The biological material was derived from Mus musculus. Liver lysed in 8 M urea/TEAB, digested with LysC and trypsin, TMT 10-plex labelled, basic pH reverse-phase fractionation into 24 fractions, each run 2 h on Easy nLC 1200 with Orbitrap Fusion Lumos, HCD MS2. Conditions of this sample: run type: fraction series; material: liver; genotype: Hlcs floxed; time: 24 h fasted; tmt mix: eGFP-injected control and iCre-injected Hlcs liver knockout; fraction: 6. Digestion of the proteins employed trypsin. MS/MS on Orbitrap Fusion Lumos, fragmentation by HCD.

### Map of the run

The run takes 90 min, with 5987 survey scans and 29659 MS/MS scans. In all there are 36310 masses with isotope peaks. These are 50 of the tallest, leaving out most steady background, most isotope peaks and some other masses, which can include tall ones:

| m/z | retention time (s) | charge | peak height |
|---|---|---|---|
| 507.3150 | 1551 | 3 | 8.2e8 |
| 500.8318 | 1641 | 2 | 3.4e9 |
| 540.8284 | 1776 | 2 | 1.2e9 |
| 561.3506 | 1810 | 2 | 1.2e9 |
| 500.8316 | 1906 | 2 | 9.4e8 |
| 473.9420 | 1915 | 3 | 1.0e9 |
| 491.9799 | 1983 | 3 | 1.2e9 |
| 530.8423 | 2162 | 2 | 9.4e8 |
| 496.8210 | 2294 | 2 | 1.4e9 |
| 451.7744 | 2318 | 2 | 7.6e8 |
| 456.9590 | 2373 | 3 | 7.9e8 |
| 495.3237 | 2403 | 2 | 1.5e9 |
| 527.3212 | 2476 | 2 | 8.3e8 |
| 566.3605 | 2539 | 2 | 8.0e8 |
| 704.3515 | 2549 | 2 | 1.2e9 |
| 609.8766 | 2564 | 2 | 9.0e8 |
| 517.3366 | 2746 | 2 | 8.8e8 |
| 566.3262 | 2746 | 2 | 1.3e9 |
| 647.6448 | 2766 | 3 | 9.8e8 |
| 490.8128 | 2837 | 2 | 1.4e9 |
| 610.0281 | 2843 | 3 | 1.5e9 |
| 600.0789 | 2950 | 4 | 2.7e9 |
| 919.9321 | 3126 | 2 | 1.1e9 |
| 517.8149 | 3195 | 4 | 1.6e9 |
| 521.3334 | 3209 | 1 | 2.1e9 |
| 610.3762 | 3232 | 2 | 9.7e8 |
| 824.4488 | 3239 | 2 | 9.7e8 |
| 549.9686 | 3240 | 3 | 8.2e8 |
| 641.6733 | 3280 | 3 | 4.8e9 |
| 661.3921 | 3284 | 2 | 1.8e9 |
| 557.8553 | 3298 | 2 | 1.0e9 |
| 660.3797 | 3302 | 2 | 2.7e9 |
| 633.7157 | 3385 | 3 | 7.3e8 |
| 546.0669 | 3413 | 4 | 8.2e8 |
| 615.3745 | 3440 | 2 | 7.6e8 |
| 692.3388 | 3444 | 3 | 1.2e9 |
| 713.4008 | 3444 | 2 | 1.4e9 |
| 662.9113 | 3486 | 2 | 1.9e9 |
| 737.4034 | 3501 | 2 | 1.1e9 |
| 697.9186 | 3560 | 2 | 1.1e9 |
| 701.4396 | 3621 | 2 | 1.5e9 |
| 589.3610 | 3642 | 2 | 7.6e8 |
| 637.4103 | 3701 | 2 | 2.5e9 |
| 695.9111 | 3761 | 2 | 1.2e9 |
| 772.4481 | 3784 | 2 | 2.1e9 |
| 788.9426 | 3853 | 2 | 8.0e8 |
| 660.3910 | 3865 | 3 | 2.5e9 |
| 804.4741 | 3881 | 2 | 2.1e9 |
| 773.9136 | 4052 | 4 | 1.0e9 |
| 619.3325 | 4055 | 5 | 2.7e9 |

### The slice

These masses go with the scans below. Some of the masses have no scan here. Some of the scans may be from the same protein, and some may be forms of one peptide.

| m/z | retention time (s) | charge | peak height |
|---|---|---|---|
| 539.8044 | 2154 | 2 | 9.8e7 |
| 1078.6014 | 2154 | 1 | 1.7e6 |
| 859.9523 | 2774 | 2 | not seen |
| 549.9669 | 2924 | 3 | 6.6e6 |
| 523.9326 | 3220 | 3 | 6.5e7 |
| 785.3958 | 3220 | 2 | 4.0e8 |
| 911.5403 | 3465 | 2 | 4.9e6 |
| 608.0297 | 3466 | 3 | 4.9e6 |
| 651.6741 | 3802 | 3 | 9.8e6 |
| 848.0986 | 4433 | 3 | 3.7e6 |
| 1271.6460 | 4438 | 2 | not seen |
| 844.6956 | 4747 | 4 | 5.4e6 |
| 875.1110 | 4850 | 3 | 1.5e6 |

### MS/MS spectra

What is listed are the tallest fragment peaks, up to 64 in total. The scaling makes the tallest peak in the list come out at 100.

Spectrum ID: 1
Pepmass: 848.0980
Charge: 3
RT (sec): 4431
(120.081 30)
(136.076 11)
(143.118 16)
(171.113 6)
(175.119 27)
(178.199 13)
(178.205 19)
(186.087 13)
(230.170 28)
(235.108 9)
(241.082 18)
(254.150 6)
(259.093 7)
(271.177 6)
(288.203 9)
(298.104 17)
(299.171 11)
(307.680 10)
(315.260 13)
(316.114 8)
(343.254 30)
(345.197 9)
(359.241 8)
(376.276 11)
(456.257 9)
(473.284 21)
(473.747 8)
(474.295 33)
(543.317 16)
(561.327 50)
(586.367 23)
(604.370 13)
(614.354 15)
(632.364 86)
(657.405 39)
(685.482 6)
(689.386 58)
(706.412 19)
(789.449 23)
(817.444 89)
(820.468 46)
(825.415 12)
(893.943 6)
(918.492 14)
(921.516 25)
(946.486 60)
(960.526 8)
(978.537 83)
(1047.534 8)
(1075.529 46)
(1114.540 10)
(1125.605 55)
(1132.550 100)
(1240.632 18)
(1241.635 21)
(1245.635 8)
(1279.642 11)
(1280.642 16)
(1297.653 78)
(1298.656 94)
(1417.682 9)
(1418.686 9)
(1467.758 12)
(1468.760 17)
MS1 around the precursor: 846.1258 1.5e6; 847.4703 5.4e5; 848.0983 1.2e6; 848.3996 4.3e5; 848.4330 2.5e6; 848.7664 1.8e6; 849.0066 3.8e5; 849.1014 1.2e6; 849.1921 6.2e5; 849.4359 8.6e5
Peptide matches:
1. (+229.16)-IMSAGQEEGIGDFGTYALNALR: 0.99
Matched peaks: [(1132.550, "b9"), (1298.656, "y12 isotope"), (817.444, "b6"), (632.364, "b4"), (978.537, "y9"), (1297.653, "y12"), (946.486, "b7"), (689.386, "b5"), (1125.605, "y10"), (561.327, "b3"), (820.468, "y7"), (1075.529, "b8"), (657.405, "y6"), (474.295, "b2"), (343.254, "b1"), (120.081, "imm F"), (230.170, "intact tag"), (175.119, "y1"), (921.516, "y8"), (789.449, "a6"), (586.367, "y5"), (473.284, "y4"), (1241.635, "y11 isotope"), (1240.632, "y11"), (241.082, "internal EE-H2O"), (298.104, "internal EEG-H2O"), (1468.760, "y14 isotope"), (143.118, "internal GI-CO"), (1280.642, "y12-H2O isotope"), (543.317, "b3-H2O"), (614.354, "b4-H2O"), (918.492, "a7"), (315.260, "a1"), (604.370, "a4"), (186.087, "internal GQ"), (1467.758, "y14"), (1279.642, "y12-H2O"), (136.076, "imm Y"), (299.171, "internal ALN"), (1114.540, "b9-H2O"), (288.203, "y2"), (456.257, "y4-NH3"), (1418.686, "b12 isotope"), (1417.682, "b12"), (235.108, "internal YA"), (359.241, "y3"), (1245.635, "b10"), (316.114, "internal EEG"), (960.526, "y9-H2O"), (1047.534, "a8"), (259.093, "internal EE"), (271.177, "y2-NH3"), (171.113, "internal GI")]

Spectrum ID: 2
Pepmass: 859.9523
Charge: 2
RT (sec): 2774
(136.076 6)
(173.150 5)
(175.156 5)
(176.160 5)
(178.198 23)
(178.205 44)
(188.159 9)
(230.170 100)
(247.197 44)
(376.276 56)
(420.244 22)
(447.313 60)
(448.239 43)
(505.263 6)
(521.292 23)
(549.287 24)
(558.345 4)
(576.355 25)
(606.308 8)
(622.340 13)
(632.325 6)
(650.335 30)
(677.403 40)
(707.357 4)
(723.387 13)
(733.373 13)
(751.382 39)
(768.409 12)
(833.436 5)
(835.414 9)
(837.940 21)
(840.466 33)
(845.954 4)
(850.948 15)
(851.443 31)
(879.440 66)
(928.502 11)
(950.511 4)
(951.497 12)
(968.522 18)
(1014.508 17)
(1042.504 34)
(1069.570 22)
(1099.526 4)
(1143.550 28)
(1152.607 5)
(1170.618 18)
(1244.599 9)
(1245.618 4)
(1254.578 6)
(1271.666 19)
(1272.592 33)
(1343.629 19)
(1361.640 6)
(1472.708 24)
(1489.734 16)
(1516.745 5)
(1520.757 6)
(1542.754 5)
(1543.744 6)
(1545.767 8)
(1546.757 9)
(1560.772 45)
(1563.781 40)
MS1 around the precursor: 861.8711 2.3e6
Peptide matches:
1. (+229.16)-W(+31.99)TTTQYTEAK(+229.16): 0.90
Matched peaks: [(230.170, "intact tag"), (879.440, "b5"), (447.313, "y2"), (376.276, "y1"), (448.239, "b1"), (677.403, "y4"), (751.382, "b4"), (1042.504, "b6"), (1272.592, "b8"), (840.466, "y5"), (851.443, "precursor-NH3++"), (650.335, "b3"), (1143.550, "b7"), (576.355, "y3"), (549.287, "b2"), (521.292, "a2"), (1069.570, "y7"), (420.244, "a1"), (1343.629, "b9"), (1271.666, "y9"), (1170.618, "y8"), (968.522, "y6"), (1014.508, "a6"), (850.948, "precursor-H2O++"), (733.373, "b4-H2O"), (622.340, "a3"), (723.387, "a4"), (951.497, "y6-NH3"), (1244.599, "a8"), (136.076, "imm Y"), (1254.578, "b8-H2O"), (632.325, "b3-H2O"), (1152.607, "y8-H2O"), (950.511, "y6-H2O"), (558.345, "y3-H2O")]

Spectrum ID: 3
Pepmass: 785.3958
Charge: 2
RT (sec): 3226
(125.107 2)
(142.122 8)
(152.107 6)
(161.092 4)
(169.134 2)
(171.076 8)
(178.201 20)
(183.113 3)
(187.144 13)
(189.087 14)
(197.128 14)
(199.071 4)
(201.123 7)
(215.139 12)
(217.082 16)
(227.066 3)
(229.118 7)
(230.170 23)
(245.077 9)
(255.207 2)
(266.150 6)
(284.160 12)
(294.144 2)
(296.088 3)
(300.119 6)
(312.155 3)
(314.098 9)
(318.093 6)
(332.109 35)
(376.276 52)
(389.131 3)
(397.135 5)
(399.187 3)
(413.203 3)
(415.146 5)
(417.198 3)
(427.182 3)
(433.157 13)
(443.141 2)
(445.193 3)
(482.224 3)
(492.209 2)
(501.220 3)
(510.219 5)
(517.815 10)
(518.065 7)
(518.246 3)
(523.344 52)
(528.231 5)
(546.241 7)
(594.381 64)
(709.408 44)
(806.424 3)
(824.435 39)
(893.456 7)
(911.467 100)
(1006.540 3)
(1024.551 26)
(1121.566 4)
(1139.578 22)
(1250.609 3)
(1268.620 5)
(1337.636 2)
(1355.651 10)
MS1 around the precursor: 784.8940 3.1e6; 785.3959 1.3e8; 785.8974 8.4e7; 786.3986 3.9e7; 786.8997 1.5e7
Peptide matches:
1. LTSEDLSDDAFK(+229.16): 0.99
Matched peaks: [(911.467, "y6"), (594.381, "y3"), (376.276, "y1"), (523.344, "y2"), (709.408, "y4"), (824.435, "y5"), (332.109, "internal SED"), (1024.551, "y7"), (230.170, "intact tag"), (1139.578, "y8"), (217.082, "internal SE"), (189.087, "internal TS"), (197.128, "b2-H2O"), (433.157, "internal TSED"), (187.144, "a2"), (215.139, "b2"), (284.160, "b3-H2O"), (1355.651, "y10"), (314.098, "internal SED-H2O"), (245.077, "internal ED"), (171.076, "internal TS-H2O"), (201.123, "internal LS"), (893.456, "y6-H2O"), (229.118, "internal DL"), (546.241, "b5"), (318.093, "internal SDD"), (528.231, "b5-H2O"), (1268.620, "y9"), (199.071, "internal SE-H2O"), (161.092, "internal TS-CO"), (1121.566, "y8-H2O"), (518.246, "a5"), (1006.540, "y7-H2O"), (413.203, "b4-H2O"), (445.193, "internal SEDL"), (1250.609, "y9-H2O"), (806.424, "y5-H2O"), (183.113, "internal LS-H2O"), (227.066, "internal ED-H2O"), (389.131, "internal SDDA"), (1337.636, "y10-H2O")]

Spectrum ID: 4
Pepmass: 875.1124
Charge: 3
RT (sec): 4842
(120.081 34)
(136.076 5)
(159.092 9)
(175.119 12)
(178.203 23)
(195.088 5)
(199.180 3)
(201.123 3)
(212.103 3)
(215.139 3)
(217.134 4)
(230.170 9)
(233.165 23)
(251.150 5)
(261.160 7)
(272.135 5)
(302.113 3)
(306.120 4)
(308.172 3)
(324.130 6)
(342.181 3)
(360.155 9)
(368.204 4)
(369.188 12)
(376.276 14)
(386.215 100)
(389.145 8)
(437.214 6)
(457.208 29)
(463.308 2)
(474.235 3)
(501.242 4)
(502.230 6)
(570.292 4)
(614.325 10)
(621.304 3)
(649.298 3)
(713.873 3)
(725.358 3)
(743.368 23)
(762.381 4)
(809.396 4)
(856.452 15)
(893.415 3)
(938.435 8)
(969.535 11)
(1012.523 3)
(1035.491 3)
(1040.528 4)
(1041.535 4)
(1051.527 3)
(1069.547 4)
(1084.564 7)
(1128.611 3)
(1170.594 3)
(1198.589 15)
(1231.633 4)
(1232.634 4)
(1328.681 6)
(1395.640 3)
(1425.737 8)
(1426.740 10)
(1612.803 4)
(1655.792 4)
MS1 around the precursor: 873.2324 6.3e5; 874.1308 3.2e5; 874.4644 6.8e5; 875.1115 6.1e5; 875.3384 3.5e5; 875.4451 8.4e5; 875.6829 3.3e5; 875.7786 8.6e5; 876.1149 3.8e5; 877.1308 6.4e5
Peptide matches:
1. FLSDWILHGEPPFDLIELDPNR: 0.99
Matched peaks: [(386.215, "y3"), (120.081, "imm F"), (457.208, "internal PPFD"), (233.165, "a2"), (743.368, "y6"), (856.452, "y7"), (1198.589, "b10"), (369.188, "y3-NH3"), (175.119, "y1"), (969.535, "y8"), (1426.740, "y12 isotope"), (614.325, "y5"), (360.155, "internal PFD"), (159.092, "imm W"), (389.145, "internal SDW"), (1425.737, "y12"), (1084.564, "y9"), (261.160, "b2"), (324.130, "internal HGE"), (502.230, "internal LSDW"), (437.214, "internal LHGE"), (1328.681, "y11"), (272.135, "y2-NH3"), (251.150, "internal LH"), (195.088, "internal HG"), (1232.634, "y10 isotope"), (1069.547, "b9"), (762.381, "b6"), (501.242, "y4"), (1231.633, "y10"), (368.204, "y3-H2O"), (306.120, "internal HGE-H2O"), (570.292, "internal PPFDL"), (201.123, "internal LS"), (212.103, "internal PN"), (1170.594, "a10"), (1051.527, "b9-H2O"), (1012.523, "b8"), (308.172, "internal LHG"), (302.113, "internal DW"), (725.358, "y6-H2O"), (621.304, "a5"), (342.181, "internal PPF"), (649.298, "b5")]

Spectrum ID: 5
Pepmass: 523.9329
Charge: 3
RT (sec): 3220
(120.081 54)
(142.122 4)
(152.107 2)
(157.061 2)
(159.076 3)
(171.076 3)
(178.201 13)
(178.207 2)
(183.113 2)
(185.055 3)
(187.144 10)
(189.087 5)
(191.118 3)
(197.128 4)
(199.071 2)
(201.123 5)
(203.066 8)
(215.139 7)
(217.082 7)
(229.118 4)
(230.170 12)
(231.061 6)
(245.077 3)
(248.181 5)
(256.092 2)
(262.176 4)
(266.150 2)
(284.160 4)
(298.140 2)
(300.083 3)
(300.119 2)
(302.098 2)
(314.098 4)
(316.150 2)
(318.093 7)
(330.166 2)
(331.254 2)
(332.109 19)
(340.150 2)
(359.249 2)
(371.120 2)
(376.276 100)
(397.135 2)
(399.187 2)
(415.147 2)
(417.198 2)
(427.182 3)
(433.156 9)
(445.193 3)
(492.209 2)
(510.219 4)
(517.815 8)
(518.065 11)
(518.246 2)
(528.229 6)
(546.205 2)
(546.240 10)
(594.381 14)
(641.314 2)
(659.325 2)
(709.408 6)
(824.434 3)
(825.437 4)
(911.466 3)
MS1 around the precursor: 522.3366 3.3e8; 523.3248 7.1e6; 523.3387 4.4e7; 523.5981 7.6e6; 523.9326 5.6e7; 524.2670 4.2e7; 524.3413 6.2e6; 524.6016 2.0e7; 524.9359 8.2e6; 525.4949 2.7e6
Same neutral mass as scan 3, in a different charge state and at about the same time. Shared peaks include scan 3's b2, b5, y1, y3, y4, y5 and y6.
Peptide matches:
1. LTSEDLSDDAFK(+229.16): 0.98
Matched peaks: [(376.276, "y1"), (120.081, "imm F"), (332.109, "internal SED"), (594.381, "y3"), (230.170, "intact tag"), (187.144, "a2"), (546.240, "b5"), (433.156, "internal TSED"), (203.066, "internal SD"), (215.139, "b2"), (318.093, "internal SDD"), (217.082, "internal SE"), (231.061, "internal DD"), (528.229, "b5-H2O"), (709.408, "y4"), (201.123, "internal LS"), (189.087, "internal TS"), (262.176, "y2++"), (229.118, "internal DL"), (314.098, "internal SED-H2O"), (197.128, "b2-H2O"), (284.160, "b3-H2O"), (911.466, "y6"), (824.434, "y5"), (245.077, "internal ED"), (185.055, "internal SD-H2O"), (445.193, "internal SEDL"), (300.083, "internal SDD-H2O"), (171.076, "internal TS-H2O"), (359.249, "y1-NH3"), (641.314, "b6-H2O"), (298.140, "internal DLS-H2O"), (316.150, "internal DLS"), (518.246, "a5"), (199.071, "internal SE-H2O"), (302.098, "internal DDA"), (659.325, "b6"), (183.113, "internal LS-H2O")]

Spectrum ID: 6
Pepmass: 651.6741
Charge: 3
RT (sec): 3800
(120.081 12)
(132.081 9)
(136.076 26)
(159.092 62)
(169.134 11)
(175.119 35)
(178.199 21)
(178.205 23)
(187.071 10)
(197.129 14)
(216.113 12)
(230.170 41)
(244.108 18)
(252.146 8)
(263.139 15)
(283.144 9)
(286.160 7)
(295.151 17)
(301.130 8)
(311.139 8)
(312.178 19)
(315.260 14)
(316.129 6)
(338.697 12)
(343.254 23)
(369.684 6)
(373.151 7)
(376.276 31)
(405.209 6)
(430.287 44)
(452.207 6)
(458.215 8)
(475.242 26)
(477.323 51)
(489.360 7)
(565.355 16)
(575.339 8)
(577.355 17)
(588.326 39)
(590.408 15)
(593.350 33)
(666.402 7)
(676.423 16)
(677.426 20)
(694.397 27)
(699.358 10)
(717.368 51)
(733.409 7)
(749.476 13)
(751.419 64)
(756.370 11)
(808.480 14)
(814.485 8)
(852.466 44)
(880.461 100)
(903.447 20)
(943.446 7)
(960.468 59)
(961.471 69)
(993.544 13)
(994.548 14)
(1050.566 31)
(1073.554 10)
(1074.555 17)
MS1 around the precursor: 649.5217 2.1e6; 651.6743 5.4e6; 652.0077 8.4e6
Peptide matches:
1. (+229.16)-ISYTGELGWELYHR: 0.99
Matched peaks: [(880.461, "b6"), (961.471, "y7 isotope"), (751.419, "b5"), (159.092, "imm W"), (960.468, "y7"), (717.368, "y5"), (852.466, "a6"), (430.287, "b2"), (230.170, "intact tag"), (588.326, "y4"), (175.119, "y1"), (593.350, "b3"), (1050.566, "b8"), (694.397, "b4"), (475.242, "y3"), (136.076, "imm Y"), (343.254, "b1"), (903.447, "y6"), (312.178, "y2"), (244.108, "internal GW"), (295.151, "y2-NH3"), (565.355, "a3"), (994.548, "b7 isotope"), (315.260, "a1"), (993.544, "b7"), (216.113, "internal GW-CO"), (1073.554, "y8"), (699.358, "y5-H2O"), (187.071, "internal GE"), (575.339, "b3-H2O"), (301.130, "internal YH"), (458.215, "y3-NH3"), (373.151, "internal GWE"), (666.402, "a4"), (943.446, "y7-NH3"), (733.409, "b5-H2O"), (316.129, "internal WE")]

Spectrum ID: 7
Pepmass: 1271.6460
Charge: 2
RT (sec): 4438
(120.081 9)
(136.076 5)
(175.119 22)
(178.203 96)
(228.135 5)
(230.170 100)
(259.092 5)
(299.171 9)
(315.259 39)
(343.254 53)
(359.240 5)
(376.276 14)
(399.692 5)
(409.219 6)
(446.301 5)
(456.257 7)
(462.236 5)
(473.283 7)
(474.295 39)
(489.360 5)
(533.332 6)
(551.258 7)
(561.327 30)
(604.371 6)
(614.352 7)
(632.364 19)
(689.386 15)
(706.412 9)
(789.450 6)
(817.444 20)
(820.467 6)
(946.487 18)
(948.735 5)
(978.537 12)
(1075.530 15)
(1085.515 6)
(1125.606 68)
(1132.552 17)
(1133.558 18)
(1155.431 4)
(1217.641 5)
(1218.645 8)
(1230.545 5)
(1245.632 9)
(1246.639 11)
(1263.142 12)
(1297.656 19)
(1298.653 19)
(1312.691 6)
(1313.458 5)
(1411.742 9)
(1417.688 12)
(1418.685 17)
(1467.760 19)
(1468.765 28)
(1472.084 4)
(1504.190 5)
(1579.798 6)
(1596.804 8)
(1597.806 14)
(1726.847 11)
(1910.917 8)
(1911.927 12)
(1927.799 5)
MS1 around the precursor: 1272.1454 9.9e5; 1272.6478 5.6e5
The same neutral mass as scan 1, in a different charge state and at about the same time. Shared peaks include scan 1's y1, y3, y4, y7, y9, y10, y12 and y14.
Peptide matches:
1. (+229.16)-IMSAGQEEGIGDFGTYALNALR: 0.99
Matched peaks: [(230.170, "intact tag"), (1125.606, "y10"), (343.254, "b1"), (315.259, "a1"), (474.295, "b2"), (561.327, "b3"), (1468.765, "y14 isotope"), (175.119, "y1"), (817.444, "b6"), (1298.653, "y12 isotope"), (1297.656, "y12"), (1467.760, "y14"), (632.364, "b4"), (946.487, "b7"), (1133.558, "b9 isotope"), (1132.552, "b9"), (1418.685, "b12 isotope"), (689.386, "b5"), (1075.530, "b8"), (1597.806, "y15 isotope"), (978.537, "y9"), (1417.688, "b12"), (1263.142, "precursor-NH3++"), (1911.927, "y18 isotope"), (1246.639, "b10 isotope"), (299.171, "internal ALN"), (1245.632, "b10"), (120.081, "imm F"), (1596.804, "y15"), (1910.917, "y18"), (456.257, "y4-NH3"), (473.283, "y4"), (614.352, "b4-H2O"), (789.450, "a6"), (820.467, "y7"), (604.371, "a4"), (533.332, "a3"), (462.236, "internal YALN"), (228.135, "internal LN"), (136.076, "imm Y"), (359.240, "y3"), (1217.641, "a10"), (259.092, "internal EE"), (446.301, "a2")]

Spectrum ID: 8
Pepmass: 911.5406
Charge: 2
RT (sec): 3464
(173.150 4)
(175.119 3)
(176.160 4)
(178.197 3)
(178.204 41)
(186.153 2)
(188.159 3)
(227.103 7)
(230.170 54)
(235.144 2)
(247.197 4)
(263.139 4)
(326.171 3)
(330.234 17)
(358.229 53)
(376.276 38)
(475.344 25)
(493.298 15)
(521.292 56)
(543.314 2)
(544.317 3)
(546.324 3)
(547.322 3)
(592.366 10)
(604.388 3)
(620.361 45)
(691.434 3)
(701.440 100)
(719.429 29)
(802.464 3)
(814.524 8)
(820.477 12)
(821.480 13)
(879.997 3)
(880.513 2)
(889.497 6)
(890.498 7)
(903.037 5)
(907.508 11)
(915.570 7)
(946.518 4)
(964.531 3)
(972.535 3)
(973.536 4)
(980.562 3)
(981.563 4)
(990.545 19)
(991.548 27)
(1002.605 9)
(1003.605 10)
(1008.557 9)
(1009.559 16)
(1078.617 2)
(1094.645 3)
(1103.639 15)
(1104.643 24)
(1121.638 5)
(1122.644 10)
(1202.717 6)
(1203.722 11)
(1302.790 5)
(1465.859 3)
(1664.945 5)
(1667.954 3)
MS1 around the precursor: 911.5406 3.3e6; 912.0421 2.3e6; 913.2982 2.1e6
Peptide matches:
1. (+229.16)-QYVVTSTIPEVK(+229.16): 0.99
Matched peaks: [(701.440, "y4"), (521.292, "b2"), (230.170, "intact tag"), (358.229, "b1"), (620.361, "b3"), (376.276, "y1"), (719.429, "b4"), (475.344, "y2"), (990.545, "b7-H2O"), (330.234, "a1"), (493.298, "a2"), (821.480, "b5 isotope"), (820.477, "b5"), (907.508, "b6"), (592.366, "a3"), (1003.605, "y7 isotope"), (1008.557, "b7"), (1002.605, "y7"), (814.524, "y5"), (227.103, "internal PE"), (890.498, "b6-H2O isotope"), (915.570, "y6"), (889.497, "b6-H2O"), (1202.717, "y9"), (1121.638, "b8"), (263.139, "internal YV"), (691.434, "a4"), (802.464, "b5-H2O"), (604.388, "y3"), (326.171, "internal PEV"), (980.562, "a7"), (235.144, "internal YV-CO")]

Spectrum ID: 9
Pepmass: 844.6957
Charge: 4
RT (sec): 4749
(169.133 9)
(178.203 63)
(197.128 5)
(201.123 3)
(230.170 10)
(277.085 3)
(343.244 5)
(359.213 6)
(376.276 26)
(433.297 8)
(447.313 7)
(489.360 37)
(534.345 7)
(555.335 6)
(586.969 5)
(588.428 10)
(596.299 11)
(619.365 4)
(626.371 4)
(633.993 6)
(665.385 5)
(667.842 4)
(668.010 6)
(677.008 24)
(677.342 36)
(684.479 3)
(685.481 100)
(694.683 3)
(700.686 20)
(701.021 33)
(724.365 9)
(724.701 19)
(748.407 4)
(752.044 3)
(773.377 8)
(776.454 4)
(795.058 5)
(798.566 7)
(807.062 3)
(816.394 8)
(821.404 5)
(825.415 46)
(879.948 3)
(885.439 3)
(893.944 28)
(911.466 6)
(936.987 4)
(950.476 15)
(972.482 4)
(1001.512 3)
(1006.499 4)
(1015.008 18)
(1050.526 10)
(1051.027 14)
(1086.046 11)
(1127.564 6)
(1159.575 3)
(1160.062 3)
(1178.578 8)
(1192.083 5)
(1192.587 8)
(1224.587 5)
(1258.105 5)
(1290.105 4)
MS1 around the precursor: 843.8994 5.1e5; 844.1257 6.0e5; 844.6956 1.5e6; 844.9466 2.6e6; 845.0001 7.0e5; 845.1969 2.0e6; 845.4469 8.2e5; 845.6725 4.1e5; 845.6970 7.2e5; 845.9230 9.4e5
Peptide matches:
1. (+229.16)-ELFESDLDRISDHLEAAM(+15.99)EMIPVLK(+229.16): 0.65
2. (+229.16)-ELFESDLDRISDHLEAAMEM(+15.99)IPVLK(+229.16): 0.35
Too few site-determining ions to place the modification firmly.
Matched peaks (first sequence): [(685.481, "y4"), (825.415, "b12++"), (489.360, "y2"), (677.342, "b15+++ isotope"), (701.021, "b16+++ isotope"), (893.944, "b13++"), (376.276, "y1"), (677.008, "b15+++"), (700.686, "b16+++"), (724.701, "b17+++ isotope"), (1015.008, "b15++"), (1051.027, "b16++ isotope"), (596.299, "b13+++"), (1086.046, "b17++"), (230.170, "intact tag"), (588.428, "y3"), (1050.526, "b16++"), (169.133, "internal PV-CO"), (724.365, "b17+++"), (773.377, "b18+++"), (816.394, "b19+++"), (1178.578, "b8"), (798.566, "y5"), (359.213, "b1"), (633.993, "b14+++"), (343.244, "y4++"), (197.128, "internal PV"), (667.842, "b9++"), (1006.499, "b15-NH3++"), (748.407, "b4"), (619.365, "b3"), (277.085, "internal M(+15.99)E"), (201.123, "internal IS"), (885.439, "b13-NH3++")]

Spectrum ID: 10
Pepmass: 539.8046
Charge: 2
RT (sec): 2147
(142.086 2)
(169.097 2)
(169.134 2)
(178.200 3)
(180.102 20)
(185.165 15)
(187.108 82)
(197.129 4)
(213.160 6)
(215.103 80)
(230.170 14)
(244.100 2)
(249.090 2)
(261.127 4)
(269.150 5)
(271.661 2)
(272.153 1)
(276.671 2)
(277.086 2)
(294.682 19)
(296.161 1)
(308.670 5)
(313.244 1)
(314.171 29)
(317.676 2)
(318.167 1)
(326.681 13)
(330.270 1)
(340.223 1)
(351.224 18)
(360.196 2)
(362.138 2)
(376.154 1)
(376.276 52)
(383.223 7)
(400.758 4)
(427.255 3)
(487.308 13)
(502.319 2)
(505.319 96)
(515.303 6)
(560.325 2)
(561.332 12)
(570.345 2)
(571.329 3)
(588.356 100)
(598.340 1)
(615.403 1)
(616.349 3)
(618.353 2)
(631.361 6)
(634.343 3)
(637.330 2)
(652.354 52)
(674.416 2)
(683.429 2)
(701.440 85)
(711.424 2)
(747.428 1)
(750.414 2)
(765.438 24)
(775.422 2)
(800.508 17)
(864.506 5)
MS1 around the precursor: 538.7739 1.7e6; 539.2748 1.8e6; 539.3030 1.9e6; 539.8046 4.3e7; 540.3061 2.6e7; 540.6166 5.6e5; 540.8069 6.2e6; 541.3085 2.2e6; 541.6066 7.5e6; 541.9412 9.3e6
Peptide matches:
1. DVVLM(+15.99)EK(+229.16): 0.99
Matched peaks: [(588.356, "y3-CH4SO"), (505.319, "y2"), (701.440, "y4-CH4SO"), (187.108, "a2"), (215.103, "b2"), (652.354, "y3"), (376.276, "y1"), (314.171, "b3"), (765.438, "y4"), (351.224, "y4-CH4SO++"), (800.508, "y5-CH4SO"), (185.165, "internal VL-CO"), (230.170, "intact tag"), (487.308, "y2-H2O"), (383.223, "y4++"), (213.160, "internal VL"), (864.506, "y5"), (261.127, "internal LM(+15.99)"), (634.343, "y3-H2O"), (427.255, "b4"), (277.086, "internal M(+15.99)E"), (249.090, "internal M(+15.99)E-CO"), (360.196, "internal VLM(+15.99)"), (747.428, "y4-H2O"), (296.161, "b3-H2O")]

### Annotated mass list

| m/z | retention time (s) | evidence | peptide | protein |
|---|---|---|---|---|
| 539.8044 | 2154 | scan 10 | DVVLM(+15.99)EK(+229.16) | Dmgdh |
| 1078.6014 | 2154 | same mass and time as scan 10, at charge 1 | DVVLM(+15.99)EK(+229.16) | Dmgdh |
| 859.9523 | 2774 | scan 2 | (+229.16)-W(+31.99)TTTQYTEAK(+229.16) | Dmgdh |
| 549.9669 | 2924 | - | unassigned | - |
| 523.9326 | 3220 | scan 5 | LTSEDLSDDAFK(+229.16) | Dmgdh |
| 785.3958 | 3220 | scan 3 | LTSEDLSDDAFK(+229.16) | Dmgdh |
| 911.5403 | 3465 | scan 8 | (+229.16)-QYVVTSTIPEVK(+229.16) | Dmgdh |
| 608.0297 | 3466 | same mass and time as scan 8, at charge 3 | (+229.16)-QYVVTSTIPEVK(+229.16) | Dmgdh |
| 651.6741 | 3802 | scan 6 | (+229.16)-ISYTGELGWELYHR | Dmgdh |
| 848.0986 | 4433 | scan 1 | (+229.16)-IMSAGQEEGIGDFGTYALNALR | Dmgdh |
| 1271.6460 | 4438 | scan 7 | (+229.16)-IMSAGQEEGIGDFGTYALNALR | Dmgdh |
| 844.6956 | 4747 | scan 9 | (+229.16)-ELFESDLDRISDHLEAAM(+15.99)EMIPVLK(+229.16) (site uncertain) | Dmgdh |
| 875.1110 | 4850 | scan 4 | FLSDWILHGEPPFDLIELDPNR | Dmgdh |

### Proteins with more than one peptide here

- Scans 1, 2, 3, 4, 5, 6, 7, 8, 9 and 10: 8 peptides of Dimethylglycine dehydrogenase, mitochondrial (Dmgdh, Q9DBT9). These scans cover residues 68-74, 264-275, 329-353, 403-424, 428-437, 637-648, 667-680 and 691-712 of its 869 residues.